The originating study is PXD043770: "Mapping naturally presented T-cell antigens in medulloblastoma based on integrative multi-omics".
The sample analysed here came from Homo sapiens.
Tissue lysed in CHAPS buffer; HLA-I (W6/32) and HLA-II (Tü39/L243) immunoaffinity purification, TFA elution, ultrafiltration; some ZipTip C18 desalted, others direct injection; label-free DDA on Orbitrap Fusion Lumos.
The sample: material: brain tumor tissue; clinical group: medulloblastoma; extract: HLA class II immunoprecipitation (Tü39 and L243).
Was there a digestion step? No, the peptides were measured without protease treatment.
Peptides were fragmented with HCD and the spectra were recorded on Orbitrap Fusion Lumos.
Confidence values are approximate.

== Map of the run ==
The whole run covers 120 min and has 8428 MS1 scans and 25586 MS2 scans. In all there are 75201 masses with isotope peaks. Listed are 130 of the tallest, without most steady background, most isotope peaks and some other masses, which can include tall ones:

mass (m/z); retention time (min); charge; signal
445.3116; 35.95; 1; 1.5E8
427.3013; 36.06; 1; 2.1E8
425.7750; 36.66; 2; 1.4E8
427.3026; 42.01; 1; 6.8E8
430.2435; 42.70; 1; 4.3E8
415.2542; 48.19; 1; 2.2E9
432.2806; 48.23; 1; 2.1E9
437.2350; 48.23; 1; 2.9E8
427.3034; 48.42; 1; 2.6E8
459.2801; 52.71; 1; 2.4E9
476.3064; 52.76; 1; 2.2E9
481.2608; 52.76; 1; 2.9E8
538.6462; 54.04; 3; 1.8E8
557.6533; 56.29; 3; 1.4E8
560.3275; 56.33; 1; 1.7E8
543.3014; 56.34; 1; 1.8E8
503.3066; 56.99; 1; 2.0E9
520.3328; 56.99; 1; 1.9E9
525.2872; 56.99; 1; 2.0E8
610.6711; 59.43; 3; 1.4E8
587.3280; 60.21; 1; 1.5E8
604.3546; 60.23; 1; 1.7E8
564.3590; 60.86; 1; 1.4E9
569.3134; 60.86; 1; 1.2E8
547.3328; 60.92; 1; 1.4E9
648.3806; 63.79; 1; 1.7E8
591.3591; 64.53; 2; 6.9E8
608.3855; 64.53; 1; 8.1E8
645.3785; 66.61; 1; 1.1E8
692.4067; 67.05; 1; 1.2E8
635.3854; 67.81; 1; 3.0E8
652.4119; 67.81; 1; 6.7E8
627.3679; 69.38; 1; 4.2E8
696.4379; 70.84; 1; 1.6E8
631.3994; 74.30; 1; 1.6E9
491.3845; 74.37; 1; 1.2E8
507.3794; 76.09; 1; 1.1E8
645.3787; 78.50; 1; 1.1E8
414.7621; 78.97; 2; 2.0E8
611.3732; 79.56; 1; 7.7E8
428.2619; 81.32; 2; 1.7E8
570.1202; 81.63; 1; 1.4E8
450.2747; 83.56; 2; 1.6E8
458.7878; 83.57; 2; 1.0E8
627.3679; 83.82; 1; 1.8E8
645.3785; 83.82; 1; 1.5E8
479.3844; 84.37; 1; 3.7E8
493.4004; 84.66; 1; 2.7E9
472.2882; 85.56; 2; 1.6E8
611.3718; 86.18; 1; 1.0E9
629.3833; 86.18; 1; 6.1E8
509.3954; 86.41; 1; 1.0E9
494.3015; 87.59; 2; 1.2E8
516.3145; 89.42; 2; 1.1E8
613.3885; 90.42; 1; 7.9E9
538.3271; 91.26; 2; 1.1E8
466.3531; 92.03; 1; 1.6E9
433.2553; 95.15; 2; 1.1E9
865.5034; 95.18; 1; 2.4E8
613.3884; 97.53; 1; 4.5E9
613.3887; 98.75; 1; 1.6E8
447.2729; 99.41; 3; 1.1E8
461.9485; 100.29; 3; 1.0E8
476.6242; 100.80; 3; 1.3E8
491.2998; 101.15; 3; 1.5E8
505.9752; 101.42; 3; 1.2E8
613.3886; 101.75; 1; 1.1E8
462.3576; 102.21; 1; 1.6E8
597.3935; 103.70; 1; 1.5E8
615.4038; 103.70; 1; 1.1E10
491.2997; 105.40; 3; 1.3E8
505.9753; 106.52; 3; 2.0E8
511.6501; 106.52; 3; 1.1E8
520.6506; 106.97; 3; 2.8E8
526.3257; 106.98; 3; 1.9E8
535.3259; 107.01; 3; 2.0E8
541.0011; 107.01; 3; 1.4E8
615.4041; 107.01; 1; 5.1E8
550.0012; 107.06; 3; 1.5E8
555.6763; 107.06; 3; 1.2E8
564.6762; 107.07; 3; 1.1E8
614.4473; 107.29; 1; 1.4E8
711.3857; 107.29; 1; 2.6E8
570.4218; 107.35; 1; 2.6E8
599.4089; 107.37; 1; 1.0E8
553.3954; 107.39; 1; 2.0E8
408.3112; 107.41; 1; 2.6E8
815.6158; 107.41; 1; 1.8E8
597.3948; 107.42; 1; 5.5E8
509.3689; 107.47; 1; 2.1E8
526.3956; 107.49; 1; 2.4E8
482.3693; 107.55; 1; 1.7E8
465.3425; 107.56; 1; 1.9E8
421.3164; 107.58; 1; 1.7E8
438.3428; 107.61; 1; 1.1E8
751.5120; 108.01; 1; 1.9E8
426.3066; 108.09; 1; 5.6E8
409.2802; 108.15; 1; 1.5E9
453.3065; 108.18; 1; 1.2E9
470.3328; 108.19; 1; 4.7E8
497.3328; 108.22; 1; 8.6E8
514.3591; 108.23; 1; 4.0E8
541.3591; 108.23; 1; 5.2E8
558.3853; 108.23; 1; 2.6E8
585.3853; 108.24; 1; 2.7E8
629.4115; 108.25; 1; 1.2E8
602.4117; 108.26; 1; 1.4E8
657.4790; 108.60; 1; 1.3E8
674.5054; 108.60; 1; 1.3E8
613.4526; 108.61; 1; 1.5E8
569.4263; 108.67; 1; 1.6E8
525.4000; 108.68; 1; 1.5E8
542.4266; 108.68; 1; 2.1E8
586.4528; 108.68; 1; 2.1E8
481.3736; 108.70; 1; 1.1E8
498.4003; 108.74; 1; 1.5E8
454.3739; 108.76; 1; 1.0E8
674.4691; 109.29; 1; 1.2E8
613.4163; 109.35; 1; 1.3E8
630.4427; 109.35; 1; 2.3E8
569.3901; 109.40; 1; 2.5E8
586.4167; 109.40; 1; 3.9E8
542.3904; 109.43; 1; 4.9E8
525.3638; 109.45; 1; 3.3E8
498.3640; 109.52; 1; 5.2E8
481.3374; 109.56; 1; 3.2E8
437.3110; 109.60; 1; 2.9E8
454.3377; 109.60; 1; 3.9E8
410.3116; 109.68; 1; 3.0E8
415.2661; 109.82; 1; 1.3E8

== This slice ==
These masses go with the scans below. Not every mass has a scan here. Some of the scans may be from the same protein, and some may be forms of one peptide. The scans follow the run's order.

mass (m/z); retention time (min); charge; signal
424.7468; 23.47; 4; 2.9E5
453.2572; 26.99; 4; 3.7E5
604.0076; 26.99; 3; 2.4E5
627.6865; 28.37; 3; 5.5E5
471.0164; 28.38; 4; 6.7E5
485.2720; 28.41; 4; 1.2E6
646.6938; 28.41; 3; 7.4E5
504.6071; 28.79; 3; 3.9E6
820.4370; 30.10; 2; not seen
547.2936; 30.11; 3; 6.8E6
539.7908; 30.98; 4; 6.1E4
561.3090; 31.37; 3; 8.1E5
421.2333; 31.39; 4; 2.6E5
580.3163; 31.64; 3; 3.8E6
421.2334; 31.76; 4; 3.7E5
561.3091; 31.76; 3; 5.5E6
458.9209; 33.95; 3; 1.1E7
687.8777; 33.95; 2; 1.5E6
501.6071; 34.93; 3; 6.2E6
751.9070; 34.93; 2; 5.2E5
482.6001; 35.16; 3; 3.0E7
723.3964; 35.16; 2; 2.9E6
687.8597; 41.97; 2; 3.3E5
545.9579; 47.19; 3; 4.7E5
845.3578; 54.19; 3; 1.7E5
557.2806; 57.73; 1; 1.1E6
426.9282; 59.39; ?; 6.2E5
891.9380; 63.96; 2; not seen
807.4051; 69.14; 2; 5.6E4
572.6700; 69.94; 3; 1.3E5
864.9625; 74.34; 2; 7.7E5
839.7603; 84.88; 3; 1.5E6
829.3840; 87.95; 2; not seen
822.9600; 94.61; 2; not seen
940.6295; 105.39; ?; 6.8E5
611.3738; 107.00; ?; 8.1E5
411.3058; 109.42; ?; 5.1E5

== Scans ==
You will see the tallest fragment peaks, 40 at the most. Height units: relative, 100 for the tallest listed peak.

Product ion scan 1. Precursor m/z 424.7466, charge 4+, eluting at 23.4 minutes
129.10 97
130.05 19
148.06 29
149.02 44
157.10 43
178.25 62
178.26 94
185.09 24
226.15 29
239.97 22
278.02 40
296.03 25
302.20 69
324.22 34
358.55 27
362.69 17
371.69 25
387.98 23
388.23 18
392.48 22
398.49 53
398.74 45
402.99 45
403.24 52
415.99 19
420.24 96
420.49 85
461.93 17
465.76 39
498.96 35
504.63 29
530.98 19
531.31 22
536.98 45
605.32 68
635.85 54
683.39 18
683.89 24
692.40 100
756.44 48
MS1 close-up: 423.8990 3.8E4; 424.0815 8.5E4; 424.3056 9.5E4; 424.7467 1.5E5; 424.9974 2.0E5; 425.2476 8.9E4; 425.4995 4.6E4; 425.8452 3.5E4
Proposed peptide: SPKIFRPKHTRISE
Posterior probability: 0.99
Runners-up: none
Fragment ions:
mz,ion
130.05,y1-H2O
148.06,y1
157.10,b3^2
185.09,b2
226.15,int. PK
362.69,y6-H2O^2
371.69,y6^2
402.99,y13^4
403.24,y13^4 iso1
420.24,precursor-H2O^4
420.49,precursor-NH3^4
461.93,y11^3
504.63,y12^3
536.98,y13^3
605.32,y5
635.85,y10^2
683.39,y11-H2O^2
683.89,y11-H2O^2 iso1
692.40,y11^2
756.44,y12^2

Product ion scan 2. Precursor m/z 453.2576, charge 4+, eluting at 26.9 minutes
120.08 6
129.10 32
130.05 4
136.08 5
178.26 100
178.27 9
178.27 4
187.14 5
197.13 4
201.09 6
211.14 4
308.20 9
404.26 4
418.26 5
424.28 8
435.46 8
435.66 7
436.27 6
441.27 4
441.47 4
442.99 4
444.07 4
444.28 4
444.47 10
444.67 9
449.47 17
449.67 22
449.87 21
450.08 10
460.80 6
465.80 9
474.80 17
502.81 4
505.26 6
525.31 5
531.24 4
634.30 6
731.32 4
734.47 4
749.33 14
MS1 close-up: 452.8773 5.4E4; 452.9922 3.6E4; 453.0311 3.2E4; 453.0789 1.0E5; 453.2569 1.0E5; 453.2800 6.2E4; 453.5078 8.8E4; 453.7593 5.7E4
Proposed peptide: KAVHKAVLTIDEKGTEA
Posterior probability: 0.90
Runners-up: none
Fragment ions:
mz,ion
201.09,y2-H2O
418.26,b4-H2O
424.28,b8^2
436.27,b4
465.80,b9-H2O^2
474.80,b9^2
505.26,y5
634.30,y6
731.32,y7-H2O
734.47,b7
749.33,y7

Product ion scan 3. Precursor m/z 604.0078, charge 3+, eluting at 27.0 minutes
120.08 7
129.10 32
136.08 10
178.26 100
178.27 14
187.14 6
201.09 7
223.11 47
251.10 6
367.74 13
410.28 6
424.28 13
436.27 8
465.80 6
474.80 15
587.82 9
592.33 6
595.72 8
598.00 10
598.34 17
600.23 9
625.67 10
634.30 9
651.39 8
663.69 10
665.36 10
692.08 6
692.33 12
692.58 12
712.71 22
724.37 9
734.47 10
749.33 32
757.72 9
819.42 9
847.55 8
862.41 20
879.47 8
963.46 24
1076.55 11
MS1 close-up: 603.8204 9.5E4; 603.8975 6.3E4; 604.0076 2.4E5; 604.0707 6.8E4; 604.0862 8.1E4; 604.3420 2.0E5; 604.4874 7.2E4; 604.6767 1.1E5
The same neutral mass as scan 2, in a different charge state and at about the same time. Recurring here: scan 2's b4, b7, b8^2, b9^2, y6 and y7.
Proposed peptide: KAVHKAVLTIDEKGTEA
Posterior probability: 0.90
Runners-up: none
Fragment ions:
mz,ion
201.09,y2-H2O
367.74,b7^2
424.28,b8^2
436.27,b4
465.80,b9-H2O^2
474.80,b9^2
598.00,precursor-H2O^3
598.34,precursor-NH3^3
634.30,y6
734.47,b7
749.33,y7
847.55,b8
862.41,y8
963.46,y9
1076.55,y10

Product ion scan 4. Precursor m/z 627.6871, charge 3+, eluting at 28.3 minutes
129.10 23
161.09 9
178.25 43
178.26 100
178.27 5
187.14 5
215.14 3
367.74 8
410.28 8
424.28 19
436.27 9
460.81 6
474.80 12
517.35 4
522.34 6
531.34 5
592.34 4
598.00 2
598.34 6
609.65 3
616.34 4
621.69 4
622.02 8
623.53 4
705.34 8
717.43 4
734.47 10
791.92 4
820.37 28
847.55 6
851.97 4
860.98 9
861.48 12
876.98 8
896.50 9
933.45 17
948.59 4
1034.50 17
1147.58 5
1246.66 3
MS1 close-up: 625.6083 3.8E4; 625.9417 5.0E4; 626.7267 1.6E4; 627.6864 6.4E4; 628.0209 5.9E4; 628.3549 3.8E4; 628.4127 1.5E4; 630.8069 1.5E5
Compared with scan 3, this peptide measures about 71.04 Da heavier. The peaks in common include that scan's b4, b7, b7^2, b8, b8^2 and b9^2. Moved by the same mass: scan 3's y6 to 705.34 (y7 here), y7 to 820.37 (y8 here), y8 to 933.45 (y9 here), y9 to 1034.50 (y10 here), y10 to 1147.58 (y11 here).
Proposed peptide: KAVHKAVLTIDEKGTEAA
Posterior probability: 0.99
Runners-up: none
Fragment ions:
mz,ion
161.09,y2
187.14,int. LT-CO
215.14,int. LT
367.74,b7^2
424.28,b8^2
436.27,b4
474.80,b9^2
522.34,b10-H2O^2
531.34,b10^2
621.69,precursor-H2O^3
622.02,precursor-H2O^3 iso1
705.34,y7
717.43,b13^2
734.47,b7
791.92,y15^2
820.37,y8
847.55,b8
851.97,b16-H2O^2
860.98,b16^2
861.48,b16^2 iso1
876.98,y17^2
896.50,b17^2
933.45,y9
948.59,b9
1034.50,y10
1147.58,y11
1246.66,y12

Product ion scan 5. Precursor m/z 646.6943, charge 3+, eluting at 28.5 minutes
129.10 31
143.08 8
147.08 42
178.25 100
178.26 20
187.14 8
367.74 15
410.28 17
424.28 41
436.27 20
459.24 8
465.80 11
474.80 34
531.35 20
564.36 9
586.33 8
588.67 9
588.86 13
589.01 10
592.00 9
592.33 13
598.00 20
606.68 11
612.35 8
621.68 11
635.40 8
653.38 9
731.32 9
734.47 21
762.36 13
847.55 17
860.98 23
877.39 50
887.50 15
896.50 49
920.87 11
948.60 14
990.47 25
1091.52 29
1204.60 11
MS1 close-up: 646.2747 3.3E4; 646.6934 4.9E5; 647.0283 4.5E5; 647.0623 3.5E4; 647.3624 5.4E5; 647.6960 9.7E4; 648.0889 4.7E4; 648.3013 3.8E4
Relative to scan 4, the neutral mass is about 57.02 Da heavier. The peaks in common include that scan's b7^2, b8, b8^2, b9, b9^2, b10^2, b16^2 and b17^2. Moved by the same mass: scan 4's y7 to 762.36 (y8 here), y8 to 877.39 (y9 here), y9 to 990.47 (y10 here), y10 to 1091.52 (y11 here), y11 to 1204.60 (y12 here).
Proposed peptide: KAVHKAVLTIDEKGTEAAG
Posterior probability: 0.99
Runners-up: none
Fragment ions:
mz,ion
143.08,int. AA
147.08,y2
367.74,b7^2
424.28,b8^2
436.27,b4
465.80,b9-H2O^2
474.80,b9^2
531.35,b10^2
564.36,b5
588.86,b11^2
635.40,b6
653.38,b12^2
734.47,b7
762.36,y8
847.55,b8
860.98,b16^2
877.39,y9
887.50,b17-H2O^2
896.50,b17^2
948.60,b9
990.47,y10
1091.52,y11
1204.60,y12

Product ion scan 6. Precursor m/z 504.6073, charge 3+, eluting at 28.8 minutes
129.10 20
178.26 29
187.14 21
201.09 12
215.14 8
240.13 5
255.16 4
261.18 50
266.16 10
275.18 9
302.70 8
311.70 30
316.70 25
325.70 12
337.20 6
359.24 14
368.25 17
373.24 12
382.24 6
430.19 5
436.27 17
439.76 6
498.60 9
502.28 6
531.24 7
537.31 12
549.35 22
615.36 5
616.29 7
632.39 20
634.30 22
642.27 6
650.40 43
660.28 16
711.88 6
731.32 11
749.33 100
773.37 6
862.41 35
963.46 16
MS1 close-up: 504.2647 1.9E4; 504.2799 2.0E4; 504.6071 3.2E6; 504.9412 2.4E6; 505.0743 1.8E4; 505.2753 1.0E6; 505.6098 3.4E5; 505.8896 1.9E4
Relative to scan 2, this peptide measures about 298.20 Da lighter. The peaks in common include that scan's y6 and y7. Moved by the same mass, divided by the ion's charge: that scan's b7 to 436.27 (b4 here), b8^2 to 275.18 (b5^2 here), b9^2 to 325.70 (b6^2 here).
Proposed peptide: HKAVLTIDEKGTEA
Posterior probability: 0.99
Runners-up: none
Fragment ions:
mz,ion
187.14,int. LT-CO
201.09,y2-H2O
215.14,int. LT
266.16,b2
275.18,b5^2
316.70,b6-H2O^2
325.70,b6^2
337.20,b3
373.24,b7-H2O^2
382.24,b7^2
430.19,int. DEKG
436.27,b4
439.76,b8^2
498.60,precursor-H2O^3
549.35,b5
616.29,y6-H2O
632.39,b6-H2O
634.30,y6
650.40,b6
711.88,b13^2
731.32,y7-H2O
749.33,y7
862.41,y8
963.46,y9

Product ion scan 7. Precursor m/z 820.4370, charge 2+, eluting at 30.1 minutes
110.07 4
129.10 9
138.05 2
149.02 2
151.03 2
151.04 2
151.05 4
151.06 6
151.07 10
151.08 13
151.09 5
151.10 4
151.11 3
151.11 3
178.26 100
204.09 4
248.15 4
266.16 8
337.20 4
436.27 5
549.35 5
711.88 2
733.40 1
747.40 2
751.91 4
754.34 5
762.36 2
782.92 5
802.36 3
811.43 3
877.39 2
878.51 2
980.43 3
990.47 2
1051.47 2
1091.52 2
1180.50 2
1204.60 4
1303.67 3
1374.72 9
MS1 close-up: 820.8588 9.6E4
Against scan 6, the neutral mass is about 128.06 Da heavier. Shared peaks include scan 6's b2, b3, b4, b5 and b13^2. Shifted by that mass: that scan's y6 to 762.36 (y8 here), y7 to 877.39 (y9 here), y8 to 990.47 (y10 here), y9 to 1091.52 (y11 here).
Proposed peptide: HKAVLTIDEKGTEAAG
Posterior probability: 0.99
Runners-up: none
Fragment ions:
mz,ion
110.07,imm H
248.15,b2-H2O
266.16,b2
337.20,b3
436.27,b4
549.35,b5
711.88,b13^2
747.40,b14^2
751.91,y15^2
762.36,y8
782.92,b15^2
811.43,precursor-H2O^2
877.39,y9
878.51,b8
990.47,y10
1091.52,y11
1204.60,y12
1303.67,y13
1374.72,y14
Another precursor seems to contribute: PPAENSSAPEAEQGGAE, charge 2, m/z 820.86; its peaks: b8 754.34, b10 980.43, b11 1051.47, b12 1180.50

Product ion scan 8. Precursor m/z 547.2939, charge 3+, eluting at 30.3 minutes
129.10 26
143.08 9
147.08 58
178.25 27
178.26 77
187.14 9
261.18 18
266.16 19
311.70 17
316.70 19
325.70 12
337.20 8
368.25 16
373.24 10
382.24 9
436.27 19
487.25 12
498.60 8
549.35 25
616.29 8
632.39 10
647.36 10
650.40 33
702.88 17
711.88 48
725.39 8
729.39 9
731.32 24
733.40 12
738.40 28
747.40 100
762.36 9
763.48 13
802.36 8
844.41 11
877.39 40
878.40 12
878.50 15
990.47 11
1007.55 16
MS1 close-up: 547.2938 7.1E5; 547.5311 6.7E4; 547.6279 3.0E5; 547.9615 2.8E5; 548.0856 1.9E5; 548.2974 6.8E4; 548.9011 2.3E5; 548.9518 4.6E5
Same neutral mass as scan 7, in a different charge state and at about the same time. Shared peaks include that scan's b4, b5, b8, b13^2, b14^2, y8, y9 and y10.
Proposed peptide: HKAVLTIDEKGTEAAG
Posterior probability: 0.99
Runners-up: none
Fragment ions:
mz,ion
143.08,int. AA
147.08,y2
266.16,b2
316.70,b6-H2O^2
325.70,b6^2
337.20,b3
373.24,b7-H2O^2
382.24,b7^2
436.27,b4
549.35,b5
616.29,y7-NH3
632.39,b6-H2O
647.36,b12^2
650.40,b6
702.88,b13-H2O^2
711.88,b13^2
738.40,b14-H2O^2
747.40,b14^2
762.36,y8
763.48,b7
877.39,y9
878.50,b8
990.47,y10
1007.55,b9

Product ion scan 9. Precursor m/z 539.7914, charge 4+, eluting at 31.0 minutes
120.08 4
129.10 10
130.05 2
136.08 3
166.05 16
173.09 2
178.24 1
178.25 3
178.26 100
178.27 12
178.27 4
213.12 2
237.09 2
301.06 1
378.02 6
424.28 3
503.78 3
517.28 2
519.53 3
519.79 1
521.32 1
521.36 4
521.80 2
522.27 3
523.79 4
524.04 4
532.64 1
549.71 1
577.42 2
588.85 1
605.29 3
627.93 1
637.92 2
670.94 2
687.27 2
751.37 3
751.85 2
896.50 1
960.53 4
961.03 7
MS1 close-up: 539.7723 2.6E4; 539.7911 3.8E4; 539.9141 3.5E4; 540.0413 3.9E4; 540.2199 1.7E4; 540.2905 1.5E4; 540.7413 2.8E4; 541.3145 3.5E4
Compared with scan 5, the neutral mass is about 218.08 Da heavier. Shared peaks include that scan's b8^2, b11^2 and b17^2.
Proposed peptide: KAVHKAVLTIDEKGTEAAGAM(ox)
Posterior probability: 0.90
Runners-up: none
Fragment ions:
mz,ion
166.05,y1
173.09,y2-CH4SO
237.09,y2
424.28,b8^2
523.79,precursor-CH4SO^4
524.04,precursor-CH4SO^4 iso1
588.85,b11^2
896.50,b17^2
960.53,b19^2
961.03,b19^2 iso1

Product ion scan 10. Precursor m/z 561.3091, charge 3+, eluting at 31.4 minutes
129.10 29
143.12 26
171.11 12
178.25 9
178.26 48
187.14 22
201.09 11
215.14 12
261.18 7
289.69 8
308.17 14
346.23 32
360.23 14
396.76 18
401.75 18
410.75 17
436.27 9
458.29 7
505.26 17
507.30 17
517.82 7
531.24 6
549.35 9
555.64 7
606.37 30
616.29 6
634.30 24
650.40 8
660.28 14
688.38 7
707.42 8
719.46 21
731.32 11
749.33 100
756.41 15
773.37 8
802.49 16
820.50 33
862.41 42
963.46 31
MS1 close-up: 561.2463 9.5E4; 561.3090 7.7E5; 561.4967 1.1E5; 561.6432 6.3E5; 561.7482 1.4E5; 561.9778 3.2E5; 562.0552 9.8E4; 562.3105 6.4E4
Compared with scan 2, this peptide measures about 128.10 Da lighter. Recurring here: scan 2's y5, y6 and y7. Moved by the same mass, divided by the ion's charge: that scan's b4 to 308.17 (b3 here), b7 to 606.37 (b6 here), b8^2 to 360.23 (b7^2 here), b9^2 to 410.75 (b8^2 here).
Proposed peptide: AVHKAVLTIDEKGTEA
Posterior probability: 0.99
Runners-up: none
Fragment ions:
mz,ion
143.12,a2
171.11,b2
187.14,int. LT-CO
201.09,y2-H2O
215.14,int. LT
308.17,b3
360.23,b7^2
401.75,b8-H2O^2
410.75,b8^2
436.27,b4
458.29,b9-H2O^2
505.26,y5
507.30,b5
606.37,b6
616.29,y6-H2O
634.30,y6
719.46,b7
731.32,y7-H2O
749.33,y7
756.41,y14^2
802.49,b8-H2O
820.50,b8
862.41,y8
963.46,y9

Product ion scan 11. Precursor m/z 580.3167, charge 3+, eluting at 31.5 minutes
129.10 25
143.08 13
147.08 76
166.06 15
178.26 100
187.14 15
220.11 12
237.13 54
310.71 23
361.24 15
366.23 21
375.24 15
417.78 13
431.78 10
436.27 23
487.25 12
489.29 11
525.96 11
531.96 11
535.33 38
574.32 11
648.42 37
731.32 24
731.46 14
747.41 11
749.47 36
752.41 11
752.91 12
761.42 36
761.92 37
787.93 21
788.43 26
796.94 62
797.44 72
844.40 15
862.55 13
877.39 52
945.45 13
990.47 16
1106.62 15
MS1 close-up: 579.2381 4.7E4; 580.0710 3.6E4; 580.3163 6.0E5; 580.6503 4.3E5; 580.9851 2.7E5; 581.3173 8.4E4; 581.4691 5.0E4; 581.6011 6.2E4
Compared with scan 8, the neutral mass is about 99.07 Da heavier. Shared peaks include that scan's y2, y9 and y10. Shifted by that mass, divided by the ion's charge: scan 8's b3 to 436.27 (b4 here), b4 to 535.33 (b5 here), b5 to 648.42 (b6 here), b6 to 749.47 (b7 here), b6^2 to 375.24 (b7^2 here).
Proposed peptide: VHKAVLTIDEKGTEAAG
Posterior probability: 0.99
Runners-up: none
Fragment ions:
mz,ion
143.08,int. AA
147.08,y2
237.13,b2
366.23,b7-H2O^2
375.24,b7^2
431.78,b8^2
436.27,b4
489.29,b9^2
535.33,b5
574.32,precursor-H2O^3
648.42,b6
731.46,b7-H2O
749.47,b7
752.41,b14-H2O^2
752.91,b14-H2O^2 iso1
761.42,b14^2
761.92,b14^2 iso1
787.93,b15-H2O^2
788.43,b15-H2O^2 iso1
796.94,b15^2
797.44,b15^2 iso1
862.55,b8
877.39,y9
990.47,y10
1106.62,b10

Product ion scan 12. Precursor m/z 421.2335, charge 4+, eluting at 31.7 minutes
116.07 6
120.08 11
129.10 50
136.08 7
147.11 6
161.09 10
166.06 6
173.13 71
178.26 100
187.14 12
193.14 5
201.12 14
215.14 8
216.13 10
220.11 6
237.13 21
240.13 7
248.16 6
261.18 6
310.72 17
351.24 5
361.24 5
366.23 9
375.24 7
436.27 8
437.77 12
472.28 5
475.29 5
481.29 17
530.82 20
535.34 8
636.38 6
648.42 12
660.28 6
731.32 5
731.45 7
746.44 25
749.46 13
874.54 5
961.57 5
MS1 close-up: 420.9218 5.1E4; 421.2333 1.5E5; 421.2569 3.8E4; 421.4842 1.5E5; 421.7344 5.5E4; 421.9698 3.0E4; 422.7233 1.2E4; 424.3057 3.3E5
Against scan 11, the neutral mass is about 57.02 Da lighter. Recurring here: scan 11's b2, b4, b5, b6, b7 and b7^2.
Proposed peptide: VHKAVLTIDEKGTEAA
Posterior probability: 0.90
Runners-up: none
Fragment ions:
mz,ion
161.09,y2
237.13,b2
366.23,b7-H2O^2
375.24,b7^2
436.27,b4
535.34,b5
648.42,b6
731.45,b7-H2O
749.46,b7

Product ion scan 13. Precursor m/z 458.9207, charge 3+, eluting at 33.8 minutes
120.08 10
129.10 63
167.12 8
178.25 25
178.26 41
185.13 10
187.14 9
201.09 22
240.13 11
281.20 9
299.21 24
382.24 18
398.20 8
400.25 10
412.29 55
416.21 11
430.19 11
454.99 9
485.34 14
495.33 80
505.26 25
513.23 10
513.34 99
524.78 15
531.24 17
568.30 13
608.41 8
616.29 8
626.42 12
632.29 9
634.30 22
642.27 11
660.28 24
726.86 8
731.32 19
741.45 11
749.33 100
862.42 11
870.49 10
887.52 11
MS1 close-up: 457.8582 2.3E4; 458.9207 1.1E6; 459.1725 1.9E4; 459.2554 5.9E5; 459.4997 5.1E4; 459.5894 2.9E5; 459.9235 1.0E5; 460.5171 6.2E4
Relative to scan 6, the neutral mass is about 137.06 Da lighter. Recurring here: that scan's y6, y7 and y8. Moved by the same mass: that scan's b4 to 299.21 (b3 here), b5 to 412.29 (b4 here), b6 to 513.34 (b5 here).
Proposed peptide: KAVLTIDEKGTEA
Posterior probability: 0.99
Runners-up: none
Fragment ions:
mz,ion
201.09,y2-H2O
281.20,b3-H2O
299.21,b3
412.29,b4
416.21,int. EKGT
430.19,int. DEKG
485.34,a5
495.33,b5-H2O
505.26,y5
513.34,b5
608.41,b6-H2O
616.29,y6-H2O
626.42,b6
634.30,y6
731.32,y7-H2O
741.45,b7
749.33,y7
862.42,y8
870.49,b8

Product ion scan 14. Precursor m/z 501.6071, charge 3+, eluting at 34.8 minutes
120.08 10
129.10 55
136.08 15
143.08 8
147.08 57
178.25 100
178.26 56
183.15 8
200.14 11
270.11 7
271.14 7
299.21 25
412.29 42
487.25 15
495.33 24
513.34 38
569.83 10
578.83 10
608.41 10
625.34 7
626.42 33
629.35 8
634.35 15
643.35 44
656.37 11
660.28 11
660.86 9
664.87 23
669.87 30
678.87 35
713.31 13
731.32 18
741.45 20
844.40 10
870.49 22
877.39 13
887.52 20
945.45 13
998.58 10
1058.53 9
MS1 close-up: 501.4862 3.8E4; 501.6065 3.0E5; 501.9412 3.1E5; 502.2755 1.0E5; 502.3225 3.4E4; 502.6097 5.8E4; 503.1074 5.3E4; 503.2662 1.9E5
Against scan 13, the neutral mass is about 128.06 Da heavier. Recurring here: that scan's b3, b4, b5, b6, b7 and b8. Shifted by that mass: scan 13's y7 to 877.39 (y9 here).
Proposed peptide: KAVLTIDEKGTEAAG
Posterior probability: 0.99
Runners-up: none
Fragment ions:
mz,ion
143.08,int. AA
147.08,y2
200.14,b2
299.21,b3
412.29,b4
495.33,b5-H2O
513.34,b5
569.83,b11-H2O^2
578.83,b11^2
608.41,b6-H2O
626.42,b6
634.35,b12-H2O^2
643.35,b12^2
669.87,b13-H2O^2
678.87,b13^2
741.45,b7
870.49,b8
877.39,y9
998.58,b9

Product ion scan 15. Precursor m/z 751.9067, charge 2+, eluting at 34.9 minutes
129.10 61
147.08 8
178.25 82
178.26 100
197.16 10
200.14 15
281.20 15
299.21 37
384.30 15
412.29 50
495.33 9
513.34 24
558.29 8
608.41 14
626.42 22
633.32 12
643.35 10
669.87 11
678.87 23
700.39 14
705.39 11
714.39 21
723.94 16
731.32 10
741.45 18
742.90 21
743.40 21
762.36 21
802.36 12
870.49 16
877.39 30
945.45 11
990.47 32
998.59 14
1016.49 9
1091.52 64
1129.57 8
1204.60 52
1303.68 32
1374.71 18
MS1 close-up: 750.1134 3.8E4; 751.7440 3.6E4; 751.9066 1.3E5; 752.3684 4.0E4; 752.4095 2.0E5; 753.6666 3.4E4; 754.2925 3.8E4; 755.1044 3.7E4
Same neutral mass as scan 14, at another charge and at about the same time. Recurring here: that scan's b6, b7, b8, b9, b12^2, b13^2, y2 and y9.
Proposed peptide: KAVLTIDEKGTEAAG
Posterior probability: 0.99
Runners-up: none
Fragment ions:
mz,ion
147.08,y2
200.14,b2
281.20,b3-H2O
299.21,b3
384.30,a4
412.29,b4
495.33,b5-H2O
513.34,b5
608.41,b6-H2O
626.42,b6
633.32,y7
643.35,b12^2
669.87,b13-H2O^2
678.87,b13^2
705.39,b14-H2O^2
714.39,b14^2
741.45,b7
742.90,precursor-H2O^2
743.40,precursor-H2O^2 iso1
762.36,y8
870.49,b8
877.39,y9
990.47,y10
998.59,b9
1091.52,y11
1204.60,y12
1303.68,y13
1374.71,y14

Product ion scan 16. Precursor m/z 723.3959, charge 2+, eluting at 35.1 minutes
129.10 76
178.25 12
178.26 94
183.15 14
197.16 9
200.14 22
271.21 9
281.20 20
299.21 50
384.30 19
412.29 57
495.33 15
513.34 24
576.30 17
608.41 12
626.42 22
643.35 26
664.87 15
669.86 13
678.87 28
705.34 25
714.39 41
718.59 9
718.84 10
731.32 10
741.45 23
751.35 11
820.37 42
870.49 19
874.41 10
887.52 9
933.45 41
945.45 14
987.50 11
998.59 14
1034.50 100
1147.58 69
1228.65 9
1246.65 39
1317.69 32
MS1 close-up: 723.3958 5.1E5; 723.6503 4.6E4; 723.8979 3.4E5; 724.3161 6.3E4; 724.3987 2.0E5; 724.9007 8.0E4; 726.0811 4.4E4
Compared with scan 15, this peptide measures about 57.02 Da lighter. Shared peaks include that scan's b4, b5, b6, b7, b8, b9, b12^2 and b13^2. Moved by the same mass: scan 15's y7 to 576.30 (y6 here), y8 to 705.34 (y7 here), y9 to 820.37 (y8 here), y10 to 933.45 (y9 here), y11 to 1034.50 (y10 here).
Proposed peptide: KAVLTIDEKGTEAA
Posterior probability: 0.99
Runners-up: none
Fragment ions:
mz,ion
200.14,b2
271.21,a3
281.20,b3-H2O
299.21,b3
384.30,a4
412.29,b4
495.33,b5-H2O
513.34,b5
576.30,y6
608.41,b6-H2O
626.42,b6
643.35,b12^2
669.86,b13-H2O^2
678.87,b13^2
705.34,y7
714.39,precursor-H2O^2
741.45,b7
820.37,y8
870.49,b8
933.45,y9
998.59,b9
1034.50,y10
1147.58,y11
1228.65,y12-H2O
1246.65,y12
1317.69,y13

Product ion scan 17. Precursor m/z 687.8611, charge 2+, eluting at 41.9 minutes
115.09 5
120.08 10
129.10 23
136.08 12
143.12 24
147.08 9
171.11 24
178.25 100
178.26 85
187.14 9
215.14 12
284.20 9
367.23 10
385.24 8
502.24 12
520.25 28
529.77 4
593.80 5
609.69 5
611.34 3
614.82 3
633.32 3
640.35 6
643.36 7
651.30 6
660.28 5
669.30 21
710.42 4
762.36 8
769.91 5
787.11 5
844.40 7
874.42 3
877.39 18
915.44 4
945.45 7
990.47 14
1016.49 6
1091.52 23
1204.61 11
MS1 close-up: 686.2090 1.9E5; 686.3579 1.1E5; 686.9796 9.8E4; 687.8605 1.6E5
Against scan 15, this peptide measures about 128.09 Da lighter. Shared peaks include scan 15's y2, y7, y8, y9, y10, y11 and y12. Shifted by that mass, divided by the ion's charge: that scan's b3 to 171.11 (b2 here), b4 to 284.20 (b3 here), b5 to 385.24 (b4 here), b13^2 to 614.82 (b12^2 here).
Proposed peptide: AVLTIDEKGTEAAG
Posterior probability: 0.99
Runners-up: none
Fragment ions:
mz,ion
143.12,a2
147.08,y2
171.11,b2
284.20,b3
367.23,b4-H2O
385.24,b4
593.80,y12-H2O^2
614.82,b12^2
633.32,y7
762.36,y8
877.39,y9
990.47,y10
1091.52,y11
1204.61,y12

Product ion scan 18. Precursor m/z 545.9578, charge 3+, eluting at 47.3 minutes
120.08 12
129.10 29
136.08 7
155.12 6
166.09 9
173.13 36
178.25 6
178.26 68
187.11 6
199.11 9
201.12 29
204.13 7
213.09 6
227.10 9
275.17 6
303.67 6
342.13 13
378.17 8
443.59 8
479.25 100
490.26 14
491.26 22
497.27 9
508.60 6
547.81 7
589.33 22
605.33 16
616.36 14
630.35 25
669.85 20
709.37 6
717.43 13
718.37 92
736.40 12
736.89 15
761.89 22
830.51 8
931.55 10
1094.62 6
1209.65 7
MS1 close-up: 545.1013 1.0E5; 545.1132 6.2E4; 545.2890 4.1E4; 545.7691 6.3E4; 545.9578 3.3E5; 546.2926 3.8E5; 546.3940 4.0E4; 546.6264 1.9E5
Proposed peptide: LSPEDYTLKVSQAGK
Posterior probability: 0.99
Runners-up: none
Fragment ions:
mz,ion
129.10,y1-H2O
136.08,imm Y
173.13,a2
187.11,y2-NH3
199.11,int. PE-CO
201.12,b2
204.13,y2
227.10,int. PE
275.17,y3
342.13,int. PED
479.25,y13^3
490.26,y5
547.81,y10^2
589.33,y6
605.33,y11^2
669.85,y12^2
709.37,y13-H2O^2
717.43,y7
718.37,y13^2
761.89,y14^2
830.51,y8
931.55,y9
1094.62,y10
1209.65,y11

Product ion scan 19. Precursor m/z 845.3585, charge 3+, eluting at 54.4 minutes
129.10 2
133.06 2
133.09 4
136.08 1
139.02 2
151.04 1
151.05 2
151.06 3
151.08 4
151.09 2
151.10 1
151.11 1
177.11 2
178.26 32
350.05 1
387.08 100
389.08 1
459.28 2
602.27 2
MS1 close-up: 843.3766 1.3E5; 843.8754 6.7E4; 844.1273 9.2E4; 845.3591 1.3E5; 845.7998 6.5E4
Proposed peptide: no confident match

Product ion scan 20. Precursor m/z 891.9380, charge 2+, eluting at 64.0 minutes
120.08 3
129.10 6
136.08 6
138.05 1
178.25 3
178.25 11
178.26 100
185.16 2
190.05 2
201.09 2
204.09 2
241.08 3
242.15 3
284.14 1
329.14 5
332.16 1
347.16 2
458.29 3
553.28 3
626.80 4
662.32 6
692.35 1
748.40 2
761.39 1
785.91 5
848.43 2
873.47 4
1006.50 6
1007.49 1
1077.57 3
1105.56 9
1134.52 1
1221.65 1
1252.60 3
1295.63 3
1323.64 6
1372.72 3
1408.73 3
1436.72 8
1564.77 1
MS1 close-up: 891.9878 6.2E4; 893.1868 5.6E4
Proposed peptide: TDLRFQSSAVM(ox)ALQEA
Posterior probability: 0.99
Runners-up: none
Fragment ions:
mz,ion
120.08,imm F
201.09,y2-H2O
329.14,y3-H2O
332.16,int. M(ox)AL
347.16,y3
553.28,b10^2
626.80,b11^2
662.32,b12^2
761.39,b6
848.43,b7
1006.50,b9
1077.57,a10
1105.56,b10
1252.60,b11
1323.64,b12
1372.72,b13-CH4SO
1408.73,a13
1436.72,b13
1564.77,b14

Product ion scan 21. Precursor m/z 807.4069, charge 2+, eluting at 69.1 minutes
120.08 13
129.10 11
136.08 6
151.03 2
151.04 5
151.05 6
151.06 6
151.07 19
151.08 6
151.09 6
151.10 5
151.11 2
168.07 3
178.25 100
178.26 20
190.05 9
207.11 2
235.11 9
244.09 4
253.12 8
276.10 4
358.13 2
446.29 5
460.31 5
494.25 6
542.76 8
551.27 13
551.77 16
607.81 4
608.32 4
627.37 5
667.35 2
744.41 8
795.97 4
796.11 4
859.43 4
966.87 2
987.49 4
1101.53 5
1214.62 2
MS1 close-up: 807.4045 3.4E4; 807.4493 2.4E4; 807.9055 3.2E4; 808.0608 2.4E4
Proposed peptide: M(ox)QQKLVDQNIFSF
Posterior probability: 0.90
Runners-up: none
Fragment ions:
mz,ion
120.08,imm F
235.11,y2-H2O
253.12,y2
276.10,b2
358.13,int. DQN
494.25,b8^2
542.76,b9-NH3^2
551.27,b9^2
551.77,b9^2 iso1
607.81,b10^2
608.32,b10^2 iso1
744.41,b6
859.43,b7
987.49,b8
1101.53,b9
1214.62,b10

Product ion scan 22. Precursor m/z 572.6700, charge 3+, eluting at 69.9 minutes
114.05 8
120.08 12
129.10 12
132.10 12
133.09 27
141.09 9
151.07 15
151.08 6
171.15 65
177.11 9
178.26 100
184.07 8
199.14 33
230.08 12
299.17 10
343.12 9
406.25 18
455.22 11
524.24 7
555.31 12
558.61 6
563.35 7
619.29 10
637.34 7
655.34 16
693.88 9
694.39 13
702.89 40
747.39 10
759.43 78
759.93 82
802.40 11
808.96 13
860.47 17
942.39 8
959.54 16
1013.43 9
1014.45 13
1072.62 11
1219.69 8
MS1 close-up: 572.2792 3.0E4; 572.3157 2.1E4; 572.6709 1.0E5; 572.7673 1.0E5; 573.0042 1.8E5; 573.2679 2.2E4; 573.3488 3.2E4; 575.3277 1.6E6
Proposed peptide: VVLGQFLVLKKDEDL
Posterior probability: 0.99
Runners-up: none
Fragment ions:
mz,ion
120.08,imm F
132.10,y1
171.15,a2
199.14,b2
299.17,int. LGQ
619.29,y5
693.88,y12-H2O^2
694.39,y12-H2O^2 iso1
702.89,y12^2
747.39,y6
759.43,y13^2
759.93,y13^2 iso1
808.96,y14^2
860.47,y7
959.54,y8
1072.62,y9
1219.69,y10

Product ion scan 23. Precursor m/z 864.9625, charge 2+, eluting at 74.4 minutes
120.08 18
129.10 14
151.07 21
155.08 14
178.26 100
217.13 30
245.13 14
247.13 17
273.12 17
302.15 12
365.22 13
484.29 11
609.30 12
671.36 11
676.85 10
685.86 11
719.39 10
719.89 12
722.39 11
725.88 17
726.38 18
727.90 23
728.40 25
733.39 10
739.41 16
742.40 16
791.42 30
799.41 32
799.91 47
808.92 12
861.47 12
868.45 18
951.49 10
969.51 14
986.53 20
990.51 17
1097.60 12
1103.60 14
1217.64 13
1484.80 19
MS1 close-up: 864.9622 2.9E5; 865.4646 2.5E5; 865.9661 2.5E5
Proposed peptide: FPGPLNIETKSNALDI
Posterior probability: 0.99
Runners-up: none
Fragment ions:
mz,ion
120.08,imm F
155.08,int. PG
217.13,a2
245.13,b2
247.13,y2
273.12,int. SNA
302.15,b3
365.22,int. PGPL
609.30,b6-NH3
676.85,b13-NH3^2
722.39,b7-NH3
733.39,b14-NH3^2
739.41,b7
742.40,y7-H2O
791.42,y15^2
799.41,b15^2
799.91,b15^2 iso1
861.47,y8
868.45,b8
951.49,b9-H2O
969.51,b9
990.51,y9
1097.60,b10
1103.60,y10
1217.64,y11
1484.80,y14

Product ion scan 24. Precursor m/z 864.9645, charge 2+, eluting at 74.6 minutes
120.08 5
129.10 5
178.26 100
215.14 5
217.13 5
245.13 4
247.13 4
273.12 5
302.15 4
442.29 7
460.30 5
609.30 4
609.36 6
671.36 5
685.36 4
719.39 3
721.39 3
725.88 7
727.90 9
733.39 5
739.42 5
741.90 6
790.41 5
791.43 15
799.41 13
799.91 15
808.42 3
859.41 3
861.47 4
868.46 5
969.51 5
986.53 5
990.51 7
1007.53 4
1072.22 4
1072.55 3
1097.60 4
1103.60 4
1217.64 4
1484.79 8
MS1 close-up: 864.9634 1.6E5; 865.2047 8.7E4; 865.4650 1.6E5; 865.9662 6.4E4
Same precursor as scan 23 and at about the same time. Shared peaks include scan 23's b15^2, y2, y8, y9, y10, y11, y14 and y15^2.
Proposed peptide: FPGPLNIETKSNALDI
Posterior probability: 0.99
Runners-up: none
Fragment ions:
mz,ion
120.08,imm F
217.13,a2
245.13,b2
247.13,y2
273.12,int. SNA
302.15,b3
609.30,b6-NH3
685.36,b13^2
733.39,b14-NH3^2
739.42,b7
741.90,b14^2
790.41,b15-H2O^2
791.43,y15^2
799.41,b15^2
799.91,b15^2 iso1
861.47,y8
868.46,b8
969.51,b9
990.51,y9
1097.60,b10
1103.60,y10
1217.64,y11
1484.79,y14

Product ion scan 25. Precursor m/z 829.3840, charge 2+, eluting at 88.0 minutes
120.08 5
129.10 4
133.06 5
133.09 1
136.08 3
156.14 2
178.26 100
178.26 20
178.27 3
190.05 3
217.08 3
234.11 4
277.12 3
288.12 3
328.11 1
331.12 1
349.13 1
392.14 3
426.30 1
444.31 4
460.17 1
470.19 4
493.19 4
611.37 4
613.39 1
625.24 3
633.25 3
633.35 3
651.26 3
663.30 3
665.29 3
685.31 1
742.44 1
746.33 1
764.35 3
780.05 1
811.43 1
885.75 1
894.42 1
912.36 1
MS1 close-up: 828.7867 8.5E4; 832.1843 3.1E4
Proposed peptide: EASEAYLVGLFEDTN
Posterior probability: 0.99
Runners-up: none
Fragment ions:
mz,ion
120.08,imm F
133.06,y1
136.08,imm Y
217.08,y2-NH3
234.11,y2
288.12,b3
331.12,y3-H2O
349.13,y3
392.14,int. FED
460.17,y4-H2O
470.19,b5-H2O
493.19,int. FEDT
625.24,y5
633.25,b6-H2O
651.26,b6
746.33,b7-H2O
764.35,b7
894.42,y8

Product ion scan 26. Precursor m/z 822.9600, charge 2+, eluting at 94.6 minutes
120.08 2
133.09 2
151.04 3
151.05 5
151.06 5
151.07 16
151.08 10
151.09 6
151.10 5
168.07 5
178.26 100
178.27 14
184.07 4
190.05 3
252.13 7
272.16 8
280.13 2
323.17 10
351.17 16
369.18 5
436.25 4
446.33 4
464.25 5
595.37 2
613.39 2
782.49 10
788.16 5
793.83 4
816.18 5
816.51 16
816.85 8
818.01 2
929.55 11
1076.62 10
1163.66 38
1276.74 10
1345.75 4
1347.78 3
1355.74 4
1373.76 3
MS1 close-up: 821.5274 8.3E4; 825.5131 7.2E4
Proposed peptide: EPAAISFFGALRIPGV
Posterior probability: 0.90
Runners-up: none
Fragment ions:
mz,ion
120.08,imm F
272.16,y3
280.13,b3-H2O
351.17,b4-H2O
369.18,b4
464.25,b5-H2O
782.49,y8
929.55,y9
1076.62,y10
1163.66,y11
1276.74,y12
1345.75,a13
1347.78,y13
1355.74,b13-H2O
1373.76,b13

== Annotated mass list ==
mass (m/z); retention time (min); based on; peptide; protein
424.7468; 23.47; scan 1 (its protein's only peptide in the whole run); SPKIFRPKHTRISE; IGFBP5 (rests on one peptide)
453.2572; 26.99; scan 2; KAVHKAVLTIDEKGTEA; SERPINA1
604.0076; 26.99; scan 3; KAVHKAVLTIDEKGTEA; SERPINA1
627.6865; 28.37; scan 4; KAVHKAVLTIDEKGTEAA; SERPINA1
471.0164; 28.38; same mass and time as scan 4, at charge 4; KAVHKAVLTIDEKGTEAA; SERPINA1
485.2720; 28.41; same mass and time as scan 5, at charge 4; KAVHKAVLTIDEKGTEAAG; SERPINA1
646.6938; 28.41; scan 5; KAVHKAVLTIDEKGTEAAG; SERPINA1
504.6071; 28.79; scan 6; HKAVLTIDEKGTEA; SERPINA1
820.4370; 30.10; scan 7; HKAVLTIDEKGTEAAG; SERPINA1
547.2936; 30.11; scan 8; HKAVLTIDEKGTEAAG; SERPINA1
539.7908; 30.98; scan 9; KAVHKAVLTIDEKGTEAAGAM(ox); SERPINA1
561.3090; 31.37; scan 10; AVHKAVLTIDEKGTEA; SERPINA1
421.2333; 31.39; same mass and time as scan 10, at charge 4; AVHKAVLTIDEKGTEA; SERPINA1
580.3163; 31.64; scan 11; VHKAVLTIDEKGTEAAG; SERPINA1
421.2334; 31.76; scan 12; VHKAVLTIDEKGTEAA; SERPINA1
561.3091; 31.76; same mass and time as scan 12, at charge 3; VHKAVLTIDEKGTEAA; SERPINA1
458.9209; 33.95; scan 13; KAVLTIDEKGTEA; SERPINA1
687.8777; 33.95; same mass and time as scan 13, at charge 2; KAVLTIDEKGTEA; SERPINA1
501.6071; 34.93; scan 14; KAVLTIDEKGTEAAG; SERPINA1
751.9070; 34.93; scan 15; KAVLTIDEKGTEAAG; SERPINA1
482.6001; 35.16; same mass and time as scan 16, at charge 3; KAVLTIDEKGTEAA; SERPINA1
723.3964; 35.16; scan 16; KAVLTIDEKGTEAA; SERPINA1
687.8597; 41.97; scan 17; AVLTIDEKGTEAAG; SERPINA1
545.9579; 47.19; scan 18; LSPEDYTLKVSQAGK; CTSD
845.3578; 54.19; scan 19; unlabelled; -
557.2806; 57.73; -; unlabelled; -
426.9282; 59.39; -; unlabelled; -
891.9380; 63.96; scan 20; TDLRFQSSAVM(ox)ALQEA; H3C15 (or a close relative)
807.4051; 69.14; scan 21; M(ox)QQKLVDQNIFSF; CTSD
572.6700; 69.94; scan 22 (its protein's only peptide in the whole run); VVLGQFLVLKKDEDL; BANF1 (rests on one peptide)
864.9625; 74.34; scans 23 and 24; FPGPLNIETKSNALDI; C1S
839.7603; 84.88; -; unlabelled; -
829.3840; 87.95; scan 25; EASEAYLVGLFEDTN; H3C15 (or a close relative)
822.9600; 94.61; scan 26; EPAAISFFGALRIPGV; SLC37A2
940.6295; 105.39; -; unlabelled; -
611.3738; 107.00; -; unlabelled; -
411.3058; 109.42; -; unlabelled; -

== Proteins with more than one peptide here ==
- Scans 2, 3, 4, 5, 6, 7, 8, 9, 10, 11, 12, 13, 14, 15, 16 and 17: 13 peptides of Alpha-1-antitrypsin (SERPINA1, P01009). These scans cover residues 355-375 of its 418 residues.
- Scans 18 and 21: 2 peptides of Cathepsin D (CTSD, P07339). These scans cover residues 219-231 and 349-363 of its 412 residues.
- Scans 20 and 25: 2 peptides of Histone H3.2 (H3C15, Q71DI3). These scans cover residues 81-109 of its 136 residues. Each could also come from a close relative.